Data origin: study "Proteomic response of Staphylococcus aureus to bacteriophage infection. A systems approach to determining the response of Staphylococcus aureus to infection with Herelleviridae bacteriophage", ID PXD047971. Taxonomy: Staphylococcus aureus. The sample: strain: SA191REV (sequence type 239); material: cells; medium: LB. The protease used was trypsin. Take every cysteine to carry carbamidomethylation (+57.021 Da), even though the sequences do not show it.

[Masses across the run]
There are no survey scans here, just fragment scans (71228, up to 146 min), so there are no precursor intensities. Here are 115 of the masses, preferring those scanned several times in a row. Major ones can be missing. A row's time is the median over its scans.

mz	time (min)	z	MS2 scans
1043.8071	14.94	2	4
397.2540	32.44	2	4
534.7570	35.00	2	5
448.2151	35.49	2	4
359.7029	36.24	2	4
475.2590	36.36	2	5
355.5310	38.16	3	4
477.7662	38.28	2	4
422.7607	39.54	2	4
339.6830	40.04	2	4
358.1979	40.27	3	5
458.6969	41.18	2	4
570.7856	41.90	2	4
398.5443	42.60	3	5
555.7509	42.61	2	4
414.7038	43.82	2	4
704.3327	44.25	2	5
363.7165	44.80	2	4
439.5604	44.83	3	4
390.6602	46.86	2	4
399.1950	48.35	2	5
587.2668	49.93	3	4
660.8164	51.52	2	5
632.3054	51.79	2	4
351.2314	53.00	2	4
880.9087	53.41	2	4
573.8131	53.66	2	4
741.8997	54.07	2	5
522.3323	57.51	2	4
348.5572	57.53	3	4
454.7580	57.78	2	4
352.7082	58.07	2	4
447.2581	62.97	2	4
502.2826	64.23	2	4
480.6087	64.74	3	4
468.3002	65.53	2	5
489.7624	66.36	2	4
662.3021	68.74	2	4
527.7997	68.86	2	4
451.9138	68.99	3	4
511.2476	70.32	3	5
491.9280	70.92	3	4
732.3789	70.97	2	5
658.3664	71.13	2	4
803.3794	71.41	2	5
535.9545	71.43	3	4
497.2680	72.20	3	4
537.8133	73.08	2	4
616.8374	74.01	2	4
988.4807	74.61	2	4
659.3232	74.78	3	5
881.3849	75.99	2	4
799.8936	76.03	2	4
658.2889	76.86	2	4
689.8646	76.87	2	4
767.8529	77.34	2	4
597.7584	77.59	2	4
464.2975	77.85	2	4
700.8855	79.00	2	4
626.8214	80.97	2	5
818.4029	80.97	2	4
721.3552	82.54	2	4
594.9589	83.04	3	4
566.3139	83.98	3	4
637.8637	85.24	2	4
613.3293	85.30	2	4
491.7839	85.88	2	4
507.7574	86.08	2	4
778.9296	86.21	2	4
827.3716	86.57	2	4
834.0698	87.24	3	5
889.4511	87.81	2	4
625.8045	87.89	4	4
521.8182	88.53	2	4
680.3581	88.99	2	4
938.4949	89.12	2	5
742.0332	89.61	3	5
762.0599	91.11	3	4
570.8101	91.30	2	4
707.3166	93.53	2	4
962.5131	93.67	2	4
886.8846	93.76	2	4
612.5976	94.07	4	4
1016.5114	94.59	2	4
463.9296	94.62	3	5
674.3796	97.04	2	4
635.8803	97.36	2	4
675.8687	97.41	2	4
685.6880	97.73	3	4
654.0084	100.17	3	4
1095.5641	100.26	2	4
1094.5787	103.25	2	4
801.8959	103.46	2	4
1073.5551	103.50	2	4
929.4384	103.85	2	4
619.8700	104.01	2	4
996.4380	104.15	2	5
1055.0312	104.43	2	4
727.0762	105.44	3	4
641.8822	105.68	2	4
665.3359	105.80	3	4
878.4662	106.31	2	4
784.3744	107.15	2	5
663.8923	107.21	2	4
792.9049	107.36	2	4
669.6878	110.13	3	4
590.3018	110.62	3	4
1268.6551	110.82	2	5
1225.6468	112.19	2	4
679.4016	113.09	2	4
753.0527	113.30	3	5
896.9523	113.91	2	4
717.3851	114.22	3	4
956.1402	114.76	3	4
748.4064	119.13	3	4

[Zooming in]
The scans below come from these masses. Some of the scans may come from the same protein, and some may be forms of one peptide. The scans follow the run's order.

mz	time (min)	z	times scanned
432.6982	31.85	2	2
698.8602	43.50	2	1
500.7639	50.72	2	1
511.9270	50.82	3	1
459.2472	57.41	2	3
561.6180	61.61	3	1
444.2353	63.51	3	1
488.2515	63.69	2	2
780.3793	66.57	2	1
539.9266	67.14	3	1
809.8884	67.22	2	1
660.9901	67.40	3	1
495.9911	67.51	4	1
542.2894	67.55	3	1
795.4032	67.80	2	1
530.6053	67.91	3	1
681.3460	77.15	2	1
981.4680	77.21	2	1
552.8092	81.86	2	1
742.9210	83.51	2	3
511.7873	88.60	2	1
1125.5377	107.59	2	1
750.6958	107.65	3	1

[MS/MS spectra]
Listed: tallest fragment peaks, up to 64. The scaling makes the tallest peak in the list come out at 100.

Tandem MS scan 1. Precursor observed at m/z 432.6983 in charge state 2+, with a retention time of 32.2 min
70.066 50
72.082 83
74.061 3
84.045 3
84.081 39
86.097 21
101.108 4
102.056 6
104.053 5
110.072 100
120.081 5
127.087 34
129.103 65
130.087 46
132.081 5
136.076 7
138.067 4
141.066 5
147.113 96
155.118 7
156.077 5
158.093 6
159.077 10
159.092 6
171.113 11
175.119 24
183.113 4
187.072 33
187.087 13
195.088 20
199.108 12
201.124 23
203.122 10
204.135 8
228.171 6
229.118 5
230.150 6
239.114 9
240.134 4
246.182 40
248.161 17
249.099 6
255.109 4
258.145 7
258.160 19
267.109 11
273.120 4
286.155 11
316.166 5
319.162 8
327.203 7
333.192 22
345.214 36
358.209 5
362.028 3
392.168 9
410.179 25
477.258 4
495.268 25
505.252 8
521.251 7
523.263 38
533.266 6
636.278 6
Likeliest peptide: VEDTMNR
Confidence: 90%
Next best: none
Fragment matches: 72.082 imm(V), 74.061 imm(T), 84.045 imm(E-H2O), 102.056 imm(E), 104.053 imm(M), 158.093 y1-NH3, 175.119 y1, 201.124 a2, 229.118 b2, 521.251 y4, 636.278 y5

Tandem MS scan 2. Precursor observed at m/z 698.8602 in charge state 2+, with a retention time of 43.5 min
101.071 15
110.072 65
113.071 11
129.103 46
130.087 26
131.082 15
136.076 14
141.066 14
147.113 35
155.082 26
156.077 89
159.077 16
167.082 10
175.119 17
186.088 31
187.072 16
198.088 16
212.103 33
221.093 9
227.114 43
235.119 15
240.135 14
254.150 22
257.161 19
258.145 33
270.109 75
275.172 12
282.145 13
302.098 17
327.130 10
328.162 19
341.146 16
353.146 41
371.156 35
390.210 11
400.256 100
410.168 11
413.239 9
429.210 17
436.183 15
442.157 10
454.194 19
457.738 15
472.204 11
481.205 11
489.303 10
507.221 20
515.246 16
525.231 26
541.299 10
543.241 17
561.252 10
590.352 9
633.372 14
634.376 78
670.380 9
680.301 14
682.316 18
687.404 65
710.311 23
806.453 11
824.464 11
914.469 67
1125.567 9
Likeliest peptide: GTGEDIHPTTLQK
Confidence: 99%
Next best: none
Fragment matches: 101.071 imm(Q), 110.072 imm(H), 129.103 y1-H2O, 130.087 y1-NH3, 131.082 a2, 141.066 b2-H2O, 147.113 y1, 159.077 b2, 198.088 b3-H2O, 257.161 y2-H2O, 258.145 y2-NH3, 275.172 y2, 302.098 GED internal, 327.130 b4-H2O, 413.239 PTTL internal, 442.157 b5-H2O, 489.303 y4, 541.299 PTTLQ internal, 590.352 y5, 670.380 y6-NH3, 682.316 a7, 687.404 y6, 710.311 b7, 806.453 y7-H2O, 824.464 y7

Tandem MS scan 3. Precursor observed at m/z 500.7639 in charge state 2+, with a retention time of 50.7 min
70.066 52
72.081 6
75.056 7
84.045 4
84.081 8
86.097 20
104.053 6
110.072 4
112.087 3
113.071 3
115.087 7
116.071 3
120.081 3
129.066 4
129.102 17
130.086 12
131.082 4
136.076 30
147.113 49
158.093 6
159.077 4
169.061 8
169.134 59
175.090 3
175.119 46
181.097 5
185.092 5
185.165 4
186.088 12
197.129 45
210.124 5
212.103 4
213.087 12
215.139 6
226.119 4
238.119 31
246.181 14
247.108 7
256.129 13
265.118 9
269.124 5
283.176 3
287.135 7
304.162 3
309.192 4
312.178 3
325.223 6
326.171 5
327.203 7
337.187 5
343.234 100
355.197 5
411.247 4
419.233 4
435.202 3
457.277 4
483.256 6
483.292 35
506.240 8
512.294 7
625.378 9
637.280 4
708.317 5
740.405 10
Likeliest peptide: YPDLTVHR
Confidence: 99%
Next best: none
Fragment matches: 70.066 imm(P), 72.081 imm(V), 86.097 imm(L/I), 110.072 imm(H), 112.087 imm(R-NH3), 136.076 imm(Y), 158.093 y1-NH3, 175.119 y1, 312.178 y2, 326.171 PDL internal, 411.247 y3, 419.233 y7(2+), 512.294 y4, 625.378 y5, 740.405 y6

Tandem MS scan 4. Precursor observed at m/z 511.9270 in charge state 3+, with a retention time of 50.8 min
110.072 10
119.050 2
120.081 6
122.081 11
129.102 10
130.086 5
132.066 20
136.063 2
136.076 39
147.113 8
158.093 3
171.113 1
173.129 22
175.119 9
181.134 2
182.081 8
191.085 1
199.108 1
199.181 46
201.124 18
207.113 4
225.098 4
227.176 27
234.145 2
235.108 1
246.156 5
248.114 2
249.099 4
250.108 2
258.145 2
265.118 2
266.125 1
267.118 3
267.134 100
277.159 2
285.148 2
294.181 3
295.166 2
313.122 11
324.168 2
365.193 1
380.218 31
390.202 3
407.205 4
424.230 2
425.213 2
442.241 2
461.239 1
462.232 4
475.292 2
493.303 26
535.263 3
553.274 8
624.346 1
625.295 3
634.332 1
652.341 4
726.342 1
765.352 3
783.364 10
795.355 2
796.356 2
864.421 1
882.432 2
Likeliest peptide: HSVTQVVGTYSEAR
Confidence: 99%
Next best: none
Fragment matches: 110.072 imm(H), 136.076 imm(Y), 158.093 y1-NH3, 175.119 y1, 225.098 b2, 246.156 y2, 258.145 VGT internal, 324.168 b3, 407.205 b4-H2O, 425.213 b4, 462.232 y4, 535.263 b5-H2O, 553.274 b5, 624.346 a6, 625.295 y5, 634.332 b6-H2O, 652.341 b6, 726.342 y6, 765.352 y7-H2O, 783.364 y7, 864.421 y8-H2O, 882.432 y8

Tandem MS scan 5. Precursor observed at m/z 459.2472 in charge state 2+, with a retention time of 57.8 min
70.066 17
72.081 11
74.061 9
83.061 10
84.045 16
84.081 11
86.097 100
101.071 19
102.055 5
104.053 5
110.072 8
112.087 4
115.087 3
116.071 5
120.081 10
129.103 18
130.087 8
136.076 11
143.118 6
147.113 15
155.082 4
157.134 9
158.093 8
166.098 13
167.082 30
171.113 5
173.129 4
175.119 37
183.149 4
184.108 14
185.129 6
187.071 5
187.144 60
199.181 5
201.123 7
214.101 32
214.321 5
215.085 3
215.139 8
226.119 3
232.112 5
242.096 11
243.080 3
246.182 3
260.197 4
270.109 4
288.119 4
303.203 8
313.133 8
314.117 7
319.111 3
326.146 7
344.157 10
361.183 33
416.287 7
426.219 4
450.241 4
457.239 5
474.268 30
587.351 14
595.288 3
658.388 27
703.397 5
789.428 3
Likeliest peptide: QMALIGER
Confidence: 99%
Next best: none
Fragment matches: 84.045 imm(E-H2O), 86.097 imm(L/I), 101.071 a1, 102.055 imm(E), 104.053 imm(M), 112.087 imm(R-NH3), 143.118 IG-CO internal, 157.134 AL-CO internal, 158.093 y1-NH3, 171.113 IG internal, 175.119 y1, 185.129 AL internal, 187.071 GE internal, 232.112 a2, 242.096 b2-H2O, 243.080 b2-NH3, 313.133 b3-H2O, 314.117 b3-NH3, 344.157 y3-NH3, 361.183 y3, 426.219 b4-H2O, 450.241 precursor-H2O(2+), 457.239 y4-NH3, 474.268 y4, 587.351 y5, 658.388 y6, 789.428 y7

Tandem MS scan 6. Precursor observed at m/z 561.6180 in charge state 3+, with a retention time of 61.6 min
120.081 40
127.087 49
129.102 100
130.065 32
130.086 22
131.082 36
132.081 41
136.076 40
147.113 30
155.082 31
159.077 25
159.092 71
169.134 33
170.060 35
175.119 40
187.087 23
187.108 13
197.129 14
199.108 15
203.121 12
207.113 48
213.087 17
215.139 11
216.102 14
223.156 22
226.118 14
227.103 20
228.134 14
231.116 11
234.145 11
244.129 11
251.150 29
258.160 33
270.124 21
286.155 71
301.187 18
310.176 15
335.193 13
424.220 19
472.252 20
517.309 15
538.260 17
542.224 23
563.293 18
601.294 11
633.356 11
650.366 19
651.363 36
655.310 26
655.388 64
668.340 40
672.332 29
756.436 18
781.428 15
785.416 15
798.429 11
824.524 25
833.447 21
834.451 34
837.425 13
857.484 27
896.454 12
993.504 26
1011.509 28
Likeliest peptide: WEDKLPELAEHTSK
Confidence: 99%
Next best: none
Fragment matches: 129.102 y1-H2O, 130.086 y1-NH3, 147.113 y1, 159.092 imm(W), 234.145 y2, 335.193 y3, 472.252 y4, 542.224 b4-NH3, 601.294 y5, 655.310 b5-NH3, 672.332 b5, 785.416 y7, 896.454 y8-H2O, 993.504 b8-H2O, 1011.509 b8

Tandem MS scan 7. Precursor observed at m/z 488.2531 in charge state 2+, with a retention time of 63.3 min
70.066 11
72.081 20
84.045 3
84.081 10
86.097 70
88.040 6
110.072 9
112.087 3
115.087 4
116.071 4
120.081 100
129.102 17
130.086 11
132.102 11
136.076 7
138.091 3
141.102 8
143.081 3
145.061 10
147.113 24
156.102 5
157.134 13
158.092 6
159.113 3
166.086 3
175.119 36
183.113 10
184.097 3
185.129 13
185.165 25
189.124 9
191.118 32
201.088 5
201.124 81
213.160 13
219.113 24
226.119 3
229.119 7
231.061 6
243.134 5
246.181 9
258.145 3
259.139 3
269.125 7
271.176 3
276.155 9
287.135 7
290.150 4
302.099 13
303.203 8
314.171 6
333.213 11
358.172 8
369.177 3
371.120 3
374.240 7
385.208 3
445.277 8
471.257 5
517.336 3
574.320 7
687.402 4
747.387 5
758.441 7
Likeliest peptide: DLDDAISVK
Confidence: 99%
Next best: none
Fragment matches: 72.081 imm(V), 84.081 imm(K-NH3), 86.097 imm(L/I), 88.040 a1, 129.102 y1-H2O, 130.086 y1-NH3, 147.113 y1, 201.124 a2, 229.119 b2, 246.181 y2, 302.099 DDA internal, 333.213 y3, 517.336 y5, 747.387 y7

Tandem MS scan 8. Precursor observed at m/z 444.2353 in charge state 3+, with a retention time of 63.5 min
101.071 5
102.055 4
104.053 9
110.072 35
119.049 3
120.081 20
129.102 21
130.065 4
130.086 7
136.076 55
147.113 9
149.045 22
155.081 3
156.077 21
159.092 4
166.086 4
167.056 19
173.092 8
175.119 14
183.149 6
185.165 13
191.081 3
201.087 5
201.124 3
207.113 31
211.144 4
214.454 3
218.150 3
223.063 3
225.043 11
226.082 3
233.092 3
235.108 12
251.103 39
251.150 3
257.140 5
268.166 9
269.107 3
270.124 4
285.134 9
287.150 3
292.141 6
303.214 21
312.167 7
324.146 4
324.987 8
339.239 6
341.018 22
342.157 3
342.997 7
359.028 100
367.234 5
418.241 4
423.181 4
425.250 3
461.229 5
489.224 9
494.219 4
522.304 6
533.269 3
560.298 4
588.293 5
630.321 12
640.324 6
Likeliest peptide: HFGFVIPDDKR
Confidence: 99%
Next best: none
Fragment matches: 110.072 imm(H), 120.081 imm(F), 175.119 y1, 257.140 a2, 285.134 b2, 303.214 y2, 324.146 b3-H2O, 342.157 b3, 418.241 y3, 461.229 a4, 489.224 b4, 533.269 y4, 560.298 a5, 588.293 b5, 630.321 y5

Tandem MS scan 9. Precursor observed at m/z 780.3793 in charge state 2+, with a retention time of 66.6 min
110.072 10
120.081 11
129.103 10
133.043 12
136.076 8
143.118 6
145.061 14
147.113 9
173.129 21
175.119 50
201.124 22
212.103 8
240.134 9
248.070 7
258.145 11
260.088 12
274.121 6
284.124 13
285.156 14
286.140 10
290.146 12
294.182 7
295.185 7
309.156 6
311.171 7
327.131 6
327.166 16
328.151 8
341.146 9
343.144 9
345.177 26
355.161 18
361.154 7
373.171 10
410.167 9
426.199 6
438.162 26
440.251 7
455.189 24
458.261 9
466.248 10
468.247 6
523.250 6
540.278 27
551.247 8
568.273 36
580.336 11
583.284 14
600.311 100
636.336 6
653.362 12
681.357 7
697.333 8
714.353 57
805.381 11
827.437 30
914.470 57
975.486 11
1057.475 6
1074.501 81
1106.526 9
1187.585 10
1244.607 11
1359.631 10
Likeliest peptide: LSN[Deamidated]GICSLNPNVDR
Confidence: 99%
Next best: none
Fragment matches: 133.043 imm(C(cam)), 173.129 a2, 175.119 y1, 201.124 b2, 212.103 NP internal, 248.070 CS internal, 260.088 SN[Deamidated]G internal, 274.121 IC internal, 286.140 N[Deamidated]GI internal, 290.146 y2, 311.171 PNV internal, 343.144 ICS-H2O internal, 345.177 a4, 355.161 b4-H2O, 361.154 ICS internal, 373.171 b4, 426.199 PNVD internal, 468.247 b5-H2O, 583.284 y5-NH3, 600.311 y5, 697.333 y6-NH3, 714.353 y6, 827.437 y7, 914.470 y8, 1057.475 y9-NH3, 1074.501 y9, 1187.585 y10, 1244.607 y11, 1359.631 y12

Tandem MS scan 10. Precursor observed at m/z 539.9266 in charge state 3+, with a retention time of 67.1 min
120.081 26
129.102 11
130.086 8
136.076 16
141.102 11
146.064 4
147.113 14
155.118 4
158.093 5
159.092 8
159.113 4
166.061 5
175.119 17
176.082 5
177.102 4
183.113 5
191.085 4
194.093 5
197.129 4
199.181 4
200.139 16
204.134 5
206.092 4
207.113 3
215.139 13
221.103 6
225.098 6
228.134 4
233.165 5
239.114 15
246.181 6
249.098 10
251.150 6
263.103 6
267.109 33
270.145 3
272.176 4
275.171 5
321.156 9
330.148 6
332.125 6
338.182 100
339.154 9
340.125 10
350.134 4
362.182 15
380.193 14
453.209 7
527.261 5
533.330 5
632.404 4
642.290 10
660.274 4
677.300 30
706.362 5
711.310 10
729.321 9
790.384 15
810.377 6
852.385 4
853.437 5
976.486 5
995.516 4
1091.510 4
Likeliest peptide: HEIFDSVIHSDYR
Confidence: 99%
Next best: none
Fragment matches: 120.081 imm(F), 136.076 imm(Y), 158.093 y1-NH3, 175.119 y1, 225.098 HS internal, 239.114 a2, 249.098 b2-H2O, 251.150 IH internal, 263.103 FD internal, 267.109 b2, 321.156 y2-NH3, 330.148 y5-H2O(2+), 332.125 FDS-H2O internal, 338.182 y2, 339.154 y5(2+), 340.125 HSD internal, 350.134 FDS internal, 362.182 b3-H2O, 380.193 b3, 453.209 y3, 527.261 b4, 642.290 b5, 660.274 y5-NH3, 677.300 y5, 711.310 b6-H2O, 729.321 b6, 790.384 y6, 810.377 b7-H2O, 976.486 y8, 1091.510 y9

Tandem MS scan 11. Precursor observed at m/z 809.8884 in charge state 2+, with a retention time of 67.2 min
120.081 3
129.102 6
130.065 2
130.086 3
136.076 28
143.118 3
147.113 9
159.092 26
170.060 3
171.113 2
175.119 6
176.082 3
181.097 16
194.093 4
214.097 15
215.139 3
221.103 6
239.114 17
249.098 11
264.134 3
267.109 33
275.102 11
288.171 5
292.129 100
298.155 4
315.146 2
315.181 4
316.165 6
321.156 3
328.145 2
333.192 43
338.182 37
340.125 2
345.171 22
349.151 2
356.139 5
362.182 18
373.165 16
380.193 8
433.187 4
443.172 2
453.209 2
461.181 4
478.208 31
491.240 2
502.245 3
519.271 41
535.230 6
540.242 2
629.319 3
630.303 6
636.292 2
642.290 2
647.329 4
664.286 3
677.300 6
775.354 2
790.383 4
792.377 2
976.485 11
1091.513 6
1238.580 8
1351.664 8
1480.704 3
Likeliest peptide: HEIFDSVIHSDYR selected as M+1
Confidence: 99%
Next best: none
Fragment matches: 120.081 imm(F), 136.076 imm(Y), 175.119 y1, 239.114 a2, 249.098 b2-H2O, 267.109 b2, 321.156 y2-NH3, 338.182 y2, 340.125 HSD internal, 362.182 b3-H2O, 380.193 b3, 453.209 y3, 540.242 y4, 642.290 b5, 677.300 y5, 790.383 y6, 976.485 y8, 1091.513 y9, 1238.580 y10, 1351.664 y11, 1480.704 y12

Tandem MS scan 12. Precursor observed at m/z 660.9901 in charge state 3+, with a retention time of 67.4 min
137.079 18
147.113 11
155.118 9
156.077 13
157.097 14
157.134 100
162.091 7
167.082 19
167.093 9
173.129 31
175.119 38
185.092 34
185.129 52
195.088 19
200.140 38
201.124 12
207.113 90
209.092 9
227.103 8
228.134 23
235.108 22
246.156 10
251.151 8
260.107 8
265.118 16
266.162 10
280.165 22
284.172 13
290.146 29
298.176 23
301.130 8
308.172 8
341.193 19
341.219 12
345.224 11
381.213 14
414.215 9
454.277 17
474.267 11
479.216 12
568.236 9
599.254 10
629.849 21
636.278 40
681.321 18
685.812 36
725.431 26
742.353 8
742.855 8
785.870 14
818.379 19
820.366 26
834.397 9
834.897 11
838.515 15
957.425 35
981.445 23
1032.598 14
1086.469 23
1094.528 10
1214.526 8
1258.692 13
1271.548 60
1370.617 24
Likeliest peptide: YADGSDNPEGHISAILGHK
Confidence: 90%
Next best: none
Fragment matches: 147.113 y1, 207.113 a2, 235.108 b2, 266.162 y2-H2O, 284.172 y2, 341.193 y3, 454.277 y4, 629.849 y12(2+), 725.431 y7, 838.515 y8, 1032.598 y10, 1258.692 y12

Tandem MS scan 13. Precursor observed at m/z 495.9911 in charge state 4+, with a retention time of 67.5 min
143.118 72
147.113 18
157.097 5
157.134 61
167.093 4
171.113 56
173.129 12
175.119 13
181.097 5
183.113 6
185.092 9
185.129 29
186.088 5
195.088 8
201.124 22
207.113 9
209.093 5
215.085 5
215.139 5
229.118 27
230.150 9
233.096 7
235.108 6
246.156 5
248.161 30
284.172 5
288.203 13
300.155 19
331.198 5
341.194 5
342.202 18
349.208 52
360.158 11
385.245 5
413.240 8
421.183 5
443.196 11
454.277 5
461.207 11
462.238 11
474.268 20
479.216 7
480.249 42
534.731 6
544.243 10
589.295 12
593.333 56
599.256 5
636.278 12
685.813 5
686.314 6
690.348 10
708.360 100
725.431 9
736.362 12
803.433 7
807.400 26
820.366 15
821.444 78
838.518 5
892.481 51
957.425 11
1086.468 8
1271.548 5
Same neutral mass as scan 12, at another charge and at about the same time. Shared peaks include scan 12's b2, y1, y2, y3, y4, y7 and y8.
Likeliest peptide: YADGSDNPEGHISAILGHK
Confidence: 90%
Next best: none
Fragment matches: 147.113 y1, 207.113 a2, 235.108 b2, 284.172 y2, 341.194 y3, 454.277 y4, 725.431 y7, 807.400 y16-H2O(2+), 838.518 y8
Likely co-fragmented peptide: VAIDIMTTK [z=2] - 171.113 b2, 248.161 y2, 349.208 y3, 480.249 y4, 593.333 y5, 708.360 y6, 821.444 y7, 892.481 y8

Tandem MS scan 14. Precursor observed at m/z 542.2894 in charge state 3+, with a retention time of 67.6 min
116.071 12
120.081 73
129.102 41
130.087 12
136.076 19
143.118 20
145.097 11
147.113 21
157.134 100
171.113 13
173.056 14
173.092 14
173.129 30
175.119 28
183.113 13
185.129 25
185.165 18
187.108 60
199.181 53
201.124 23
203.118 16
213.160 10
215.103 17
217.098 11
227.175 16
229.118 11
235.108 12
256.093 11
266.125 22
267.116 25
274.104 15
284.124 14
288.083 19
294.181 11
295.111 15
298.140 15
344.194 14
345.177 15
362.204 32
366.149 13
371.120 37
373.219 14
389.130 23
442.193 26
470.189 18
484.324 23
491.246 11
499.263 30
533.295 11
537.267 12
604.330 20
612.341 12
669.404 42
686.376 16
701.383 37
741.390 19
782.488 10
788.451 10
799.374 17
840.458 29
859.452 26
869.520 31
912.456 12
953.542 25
Likeliest peptide: ALDGDTVIVEIHQSK
Confidence: 99%
Next best: none
Fragment matches: 129.102 y1-H2O, 130.087 y1-NH3, 147.113 y1, 157.134 a2, 173.092 y3-NH3(2+), 185.129 b2, 256.093 GDT-H2O internal, 274.104 GDT internal, 288.083 DGD internal, 344.194 y3-H2O, 345.177 y3-NH3, 362.204 y3, 389.130 DGDT internal, 499.263 y4, 612.341 y5, 741.390 y6, 840.458 y7, 953.542 y8
Likely co-fragmented peptide: M[Oxidation]FAIIETGGK [z=2] - 295.111 b2, 366.149 b3, 491.246 y5, 604.330 y6, 788.451 y8

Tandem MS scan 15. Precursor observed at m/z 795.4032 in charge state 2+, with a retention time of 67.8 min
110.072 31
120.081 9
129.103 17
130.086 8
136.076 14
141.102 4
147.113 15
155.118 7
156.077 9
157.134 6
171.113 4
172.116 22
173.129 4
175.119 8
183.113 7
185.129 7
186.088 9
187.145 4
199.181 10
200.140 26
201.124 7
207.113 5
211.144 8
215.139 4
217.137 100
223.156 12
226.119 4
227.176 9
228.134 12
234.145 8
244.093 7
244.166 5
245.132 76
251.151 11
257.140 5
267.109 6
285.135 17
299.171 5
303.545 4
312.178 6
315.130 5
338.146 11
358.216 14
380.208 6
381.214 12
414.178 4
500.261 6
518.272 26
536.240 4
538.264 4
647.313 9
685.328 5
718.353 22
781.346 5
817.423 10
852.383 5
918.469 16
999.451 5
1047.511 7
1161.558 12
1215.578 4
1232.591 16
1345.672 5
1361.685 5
Likeliest peptide: MLIANETVAEHFSK
Confidence: 99%
Next best: none
Fragment matches: 110.072 imm(H), 120.081 imm(F), 129.103 y1-H2O, 130.086 y1-NH3, 147.113 y1, 157.134 IA-CO internal, 171.113 VA internal, 173.129 TV-CO internal, 183.113 TV-H2O internal, 185.129 IA internal, 186.088 AN internal, 199.181 LI-CO internal, 201.124 TV internal, 217.137 a2, 227.176 LI internal, 234.145 y2, 244.093 NE internal, 245.132 b2, 257.140 HF-CO internal, 267.109 EH internal, 285.135 HF internal, 299.171 IAN internal, 315.130 ANE internal, 338.146 AEH internal, 358.216 b3, 381.214 y3, 414.178 EHF internal, 500.261 y4-H2O, 518.272 y4, 647.313 y5, 718.353 y6, 817.423 y7, 918.469 y8, 1047.511 y9, 1161.558 y10, 1232.591 y11, 1345.672 y12

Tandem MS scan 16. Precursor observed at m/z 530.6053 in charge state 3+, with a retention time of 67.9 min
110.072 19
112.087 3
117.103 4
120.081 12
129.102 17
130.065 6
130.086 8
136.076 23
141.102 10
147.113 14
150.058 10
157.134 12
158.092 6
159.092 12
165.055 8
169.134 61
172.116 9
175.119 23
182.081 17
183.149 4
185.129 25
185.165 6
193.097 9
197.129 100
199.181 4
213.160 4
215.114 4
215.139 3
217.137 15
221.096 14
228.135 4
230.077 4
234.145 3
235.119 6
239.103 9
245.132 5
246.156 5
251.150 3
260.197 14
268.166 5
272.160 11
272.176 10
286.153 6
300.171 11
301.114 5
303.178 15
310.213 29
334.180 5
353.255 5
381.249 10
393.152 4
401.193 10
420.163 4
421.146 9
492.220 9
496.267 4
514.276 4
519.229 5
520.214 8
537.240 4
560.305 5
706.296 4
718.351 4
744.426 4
Same neutral mass as scan 15, in a different charge state and at about the same time. Shared peaks include that scan's b2, y1, y2 and y6.
Likeliest peptide: MLIANETVAEHFSK
Confidence: 55%
Next best: something else, probability 45%
Fragment matches: 110.072 imm(H), 120.081 imm(F), 129.102 y1-H2O, 130.086 y1-NH3, 147.113 y1, 217.137 a2, 234.145 y2, 245.132 b2, 718.351 y6

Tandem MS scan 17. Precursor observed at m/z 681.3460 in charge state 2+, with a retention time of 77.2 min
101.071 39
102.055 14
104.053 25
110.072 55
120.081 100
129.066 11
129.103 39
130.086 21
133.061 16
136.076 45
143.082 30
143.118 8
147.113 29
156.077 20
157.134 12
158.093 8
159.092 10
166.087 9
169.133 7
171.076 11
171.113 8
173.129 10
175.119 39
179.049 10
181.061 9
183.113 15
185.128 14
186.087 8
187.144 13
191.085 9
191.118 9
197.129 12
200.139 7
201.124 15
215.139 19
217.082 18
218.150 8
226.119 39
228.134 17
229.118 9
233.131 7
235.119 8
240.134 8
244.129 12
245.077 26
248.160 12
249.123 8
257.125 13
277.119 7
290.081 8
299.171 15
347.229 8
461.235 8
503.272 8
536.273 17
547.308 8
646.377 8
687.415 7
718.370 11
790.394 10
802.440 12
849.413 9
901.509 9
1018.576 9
Likeliest peptide: DELTITIDGADAK
Confidence: 90%
Next best: none
Fragment matches: 102.055 imm(E), 129.103 y1-H2O, 130.086 y1-NH3, 147.113 y1, 200.139 y2-H2O, 201.124 y2-NH3, 217.082 a2, 218.150 y2, 245.077 b2, 461.235 y5, 790.394 y8

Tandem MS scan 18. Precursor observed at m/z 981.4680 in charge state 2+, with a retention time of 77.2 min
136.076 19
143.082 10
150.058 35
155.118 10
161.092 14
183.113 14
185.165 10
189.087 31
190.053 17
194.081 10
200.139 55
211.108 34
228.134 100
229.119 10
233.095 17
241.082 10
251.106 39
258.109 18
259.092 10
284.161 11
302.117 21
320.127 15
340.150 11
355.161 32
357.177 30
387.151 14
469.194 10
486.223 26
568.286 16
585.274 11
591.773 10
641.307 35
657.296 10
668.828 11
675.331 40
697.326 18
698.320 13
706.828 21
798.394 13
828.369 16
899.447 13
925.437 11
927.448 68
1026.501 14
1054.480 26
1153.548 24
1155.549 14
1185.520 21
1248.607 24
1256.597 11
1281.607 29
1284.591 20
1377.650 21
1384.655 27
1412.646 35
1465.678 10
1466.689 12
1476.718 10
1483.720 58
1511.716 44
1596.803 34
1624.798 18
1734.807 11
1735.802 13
Likeliest peptide: VQEEVEGRPEQMVISTM
Confidence: 99%
Next best: none
Fragment matches: 150.058 y1, 161.092 ST-CO internal, 189.087 ST internal, 200.139 a2, 211.108 b2-NH3, 228.134 b2, 229.119 EV internal, 233.095 y2-H2O, 241.082 EE-H2O internal, 251.106 y2, 258.109 QE internal, 259.092 EE internal, 320.127 y3-H2O, 340.150 b3-NH3, 355.161 PEQ internal, 357.177 b3, 387.151 QEE internal, 469.194 b4-NH3, 486.223 b4, 585.274 PEQMV internal, 641.307 b11(2+), 698.320 b12-NH3(2+), 706.828 b12(2+), 927.448 b8, 1153.548 b10, 1248.607 y11, 1281.607 b11, 1377.650 y12, 1384.655 a12, 1412.646 b12, 1476.718 y13, 1483.720 a13, 1511.716 b13, 1596.803 a14, 1624.798 b14, 1734.807 y15, 1735.802 y15 iso1

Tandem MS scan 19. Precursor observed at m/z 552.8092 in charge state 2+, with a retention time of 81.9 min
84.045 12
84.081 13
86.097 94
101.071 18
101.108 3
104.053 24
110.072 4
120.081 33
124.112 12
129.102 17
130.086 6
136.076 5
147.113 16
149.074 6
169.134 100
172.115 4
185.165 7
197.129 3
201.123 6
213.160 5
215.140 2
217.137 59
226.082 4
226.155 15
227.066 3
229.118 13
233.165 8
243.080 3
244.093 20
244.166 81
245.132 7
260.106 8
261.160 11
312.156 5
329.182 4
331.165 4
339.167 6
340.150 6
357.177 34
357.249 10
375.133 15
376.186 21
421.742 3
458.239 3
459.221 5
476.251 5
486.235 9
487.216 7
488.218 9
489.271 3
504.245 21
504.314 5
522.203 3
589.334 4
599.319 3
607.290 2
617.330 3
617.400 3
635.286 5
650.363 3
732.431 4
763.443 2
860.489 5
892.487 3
Likeliest peptide: IMQDIFIPK
Confidence: 99%
Next best: none
Fragment matches: 84.045 imm(Q-NH3), 84.081 imm(K-NH3), 86.097 imm(L/I), 101.071 imm(Q), 101.108 imm(K), 104.053 imm(M), 120.081 imm(F), 129.102 y1-H2O, 130.086 y1-NH3, 147.113 y1, 201.123 DI-CO internal, 217.137 a2, 226.155 y2-H2O, 229.118 DI internal, 233.165 IF-CO internal, 244.093 QD internal, 244.166 y2, 245.132 b2, 260.106 MQ internal, 261.160 IF internal, 357.177 QDI internal, 357.249 y3, 375.133 MQD internal, 376.186 DIF internal, 421.742 y7-H2O(2+), 488.218 b4, 489.271 DIFI internal, 504.245 QDIF internal, 504.314 y4, 617.400 y5, 732.431 y6, 860.489 y7

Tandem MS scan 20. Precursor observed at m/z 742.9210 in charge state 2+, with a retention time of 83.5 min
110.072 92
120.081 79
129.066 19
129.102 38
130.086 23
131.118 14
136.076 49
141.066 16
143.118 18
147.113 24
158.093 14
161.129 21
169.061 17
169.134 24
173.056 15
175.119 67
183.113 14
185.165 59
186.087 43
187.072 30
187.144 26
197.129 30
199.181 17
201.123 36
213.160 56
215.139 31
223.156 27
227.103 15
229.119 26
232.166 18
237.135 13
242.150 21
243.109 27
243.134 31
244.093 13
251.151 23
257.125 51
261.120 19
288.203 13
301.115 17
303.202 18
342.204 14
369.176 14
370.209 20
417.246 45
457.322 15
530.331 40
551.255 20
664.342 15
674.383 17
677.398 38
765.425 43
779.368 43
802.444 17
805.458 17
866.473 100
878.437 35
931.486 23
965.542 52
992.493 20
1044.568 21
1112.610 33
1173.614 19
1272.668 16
Likeliest peptide: VLVELEQSGLIER
Confidence: 99%
Next best: none
Fragment matches: 158.093 y1-NH3, 175.119 y1, 185.165 a2, 213.160 b2, 342.204 LVE internal, 417.246 y3, 530.331 y4, 674.383 y6, 802.444 y7, 931.486 y8, 1044.568 y9, 1173.614 y10

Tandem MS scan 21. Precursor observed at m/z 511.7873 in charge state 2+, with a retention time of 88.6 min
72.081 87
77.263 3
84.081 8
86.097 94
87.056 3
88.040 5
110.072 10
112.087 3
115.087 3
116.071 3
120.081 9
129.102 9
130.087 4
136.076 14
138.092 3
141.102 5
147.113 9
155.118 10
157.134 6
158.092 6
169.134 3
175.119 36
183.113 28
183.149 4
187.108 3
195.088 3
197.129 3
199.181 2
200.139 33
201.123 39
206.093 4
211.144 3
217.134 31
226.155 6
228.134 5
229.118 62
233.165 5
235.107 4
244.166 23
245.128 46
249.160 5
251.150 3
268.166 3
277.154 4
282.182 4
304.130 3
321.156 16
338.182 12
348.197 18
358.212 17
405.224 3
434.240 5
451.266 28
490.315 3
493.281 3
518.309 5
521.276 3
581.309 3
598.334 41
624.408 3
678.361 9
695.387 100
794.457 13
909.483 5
Likeliest peptide: LDVPFIYR
Confidence: 99%
Next best: none
Fragment matches: 72.081 imm(V), 86.097 imm(L/I), 88.040 imm(D), 112.087 imm(R-NH3), 120.081 imm(F), 136.076 imm(Y), 158.092 y1-NH3, 169.134 VP-CO internal, 175.119 y1, 197.129 VP internal, 201.123 a2, 217.134 PF-CO internal, 229.118 b2, 245.128 PF internal, 249.160 IY-CO internal, 277.154 IY internal, 321.156 y2-NH3, 338.182 y2, 348.197 y5(2+), 358.212 PFI internal, 434.240 y3-NH3, 451.266 y3, 521.276 PFIY internal, 581.309 y4-NH3, 598.334 y4, 678.361 y5-NH3, 695.387 y5, 794.457 y6, 909.483 y7

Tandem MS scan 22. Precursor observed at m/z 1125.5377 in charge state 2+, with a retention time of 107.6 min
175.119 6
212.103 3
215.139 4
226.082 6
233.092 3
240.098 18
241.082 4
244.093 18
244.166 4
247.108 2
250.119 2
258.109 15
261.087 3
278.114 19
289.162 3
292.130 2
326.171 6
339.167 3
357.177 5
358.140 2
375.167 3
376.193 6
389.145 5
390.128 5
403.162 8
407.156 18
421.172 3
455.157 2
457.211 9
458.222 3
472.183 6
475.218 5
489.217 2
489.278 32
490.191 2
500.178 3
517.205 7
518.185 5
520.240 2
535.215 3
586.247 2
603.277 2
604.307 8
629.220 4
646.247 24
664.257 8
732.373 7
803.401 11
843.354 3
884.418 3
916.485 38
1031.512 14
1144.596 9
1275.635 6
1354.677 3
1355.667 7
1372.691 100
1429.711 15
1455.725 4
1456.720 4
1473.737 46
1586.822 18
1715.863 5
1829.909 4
Likeliest peptide: EQYNEITPMLDLAQDLSNR
Confidence: 99%
Next best: none
Fragment matches: 175.119 y1, 215.139 IT internal, 226.082 NE-H2O internal, 240.098 b2-H2O, 241.082 b2-NH3, 244.093 NE internal, 250.119 YN-CO internal, 258.109 b2, 278.114 YN internal, 289.162 y2, 292.130 QY internal, 339.167 NEI-H2O internal, 357.177 NEI internal, 376.193 y3, 389.145 YNE-H2O internal, 403.162 b3-H2O, 407.156 YNE internal, 421.172 b3, 457.211 PMLD internal, 458.222 NEIT internal, 489.278 y4, 517.205 b4-H2O, 518.185 b4-NH3, 520.240 YNEI internal, 535.215 b4, 604.307 y5, 646.247 b5-H2O, 664.257 b5, 803.401 y7, 916.485 y8, 1031.512 y9, 1144.596 y10, 1275.635 y11, 1354.677 y12-H2O, 1355.667 y12-NH3, 1372.691 y12, 1455.725 y13-H2O, 1456.720 y13-NH3, 1473.737 y13, 1586.822 y14, 1715.863 y15, 1829.909 y16

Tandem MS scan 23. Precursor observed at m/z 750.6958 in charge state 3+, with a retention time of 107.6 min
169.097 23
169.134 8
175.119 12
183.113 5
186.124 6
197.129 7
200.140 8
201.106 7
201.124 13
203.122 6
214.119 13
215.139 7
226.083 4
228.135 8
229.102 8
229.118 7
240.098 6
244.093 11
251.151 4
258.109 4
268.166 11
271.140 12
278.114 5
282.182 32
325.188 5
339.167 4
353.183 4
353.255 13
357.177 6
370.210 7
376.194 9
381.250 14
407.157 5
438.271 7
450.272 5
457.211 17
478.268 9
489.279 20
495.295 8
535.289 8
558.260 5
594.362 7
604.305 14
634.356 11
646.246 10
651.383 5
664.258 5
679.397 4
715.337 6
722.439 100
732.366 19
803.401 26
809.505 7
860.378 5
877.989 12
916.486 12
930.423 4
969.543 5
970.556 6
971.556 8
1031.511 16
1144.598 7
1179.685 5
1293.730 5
Same neutral mass as scan 22, in a different charge state and at about the same time. The peaks in common include scan 22's y1, y3, y4, y5, y7, y8, y9 and y10.
Likeliest peptide: EQYNEITPMLDLAQDLSNR
Confidence: 99%
Next best: none
Fragment matches: 175.119 y1, 240.098 b2-H2O, 258.109 b2, 339.167 NEI-H2O internal, 357.177 NEI internal, 376.194 y3, 407.157 YNE internal, 457.211 PMLD internal, 489.279 y4, 604.305 y5, 646.246 b5-H2O, 664.258 b5, 715.337 y6-NH3, 732.366 y6, 803.401 y7, 860.378 b7-H2O, 916.486 y8, 1031.511 y9, 1144.598 y10

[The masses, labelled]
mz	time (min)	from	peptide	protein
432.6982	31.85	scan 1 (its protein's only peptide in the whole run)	VEDTMNR	yjjP (rests on one peptide)
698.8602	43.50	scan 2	GTGEDIHPTTLQK	rnr
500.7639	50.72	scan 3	YPDLTVHR	rnr
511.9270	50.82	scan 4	HSVTQVVGTYSEAR	rnr (or a close relative)
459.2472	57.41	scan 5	QMALIGER	rnr
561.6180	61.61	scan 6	WEDKLPELAEHTSK	rnr
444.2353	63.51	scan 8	HFGFVIPDDKR	rnr
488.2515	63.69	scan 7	DLDDAISVK	rnr
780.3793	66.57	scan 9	LSN[Deamidated]GICSLNPNVDR	rnr
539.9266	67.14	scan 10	HEIFDSVIHSDYR	rnr
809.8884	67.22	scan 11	HEIFDSVIHSDYR selected as M+1	rnr
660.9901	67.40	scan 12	YADGSDNPEGHISAILGHK	rnr
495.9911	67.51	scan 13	YADGSDNPEGHISAILGHK	rnr
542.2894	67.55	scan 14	ALDGDTVIVEIHQSK	rnr
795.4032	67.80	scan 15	MLIANETVAEHFSK	rnr
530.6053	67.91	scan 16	MLIANETVAEHFSK (uncertain)	rnr, if the peptide is right
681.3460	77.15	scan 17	DELTITIDGADAK	rnr
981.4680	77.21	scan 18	VQEEVEGRPEQMVISTM	rnr
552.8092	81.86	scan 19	IMQDIFIPK	rnr
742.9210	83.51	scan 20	VLVELEQSGLIER	rnr
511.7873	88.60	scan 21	LDVPFIYR	rnr
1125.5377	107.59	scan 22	EQYNEITPMLDLAQDLSNR	rnr
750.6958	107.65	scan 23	EQYNEITPMLDLAQDLSNR	rnr

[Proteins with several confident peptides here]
- Scans 2, 3, 4, 5, 6, 7, 8, 9, 10, 11, 12, 13, 14, 15, 17, 18, 19, 20, 21, 22 and 23: 18 peptides of Ribonuclease R (rnr, A0A8G2HZV1). These scans cover residues 42-54, 107-121, 138-171, 190-208, 256-277, 328-341, 359-371, 390-408, 455-476, 502-531, 566-573, 592-605 and 674-681 of its 790 residues. 1 of the peptides could also come from a close relative. Scan 16 may belong here too.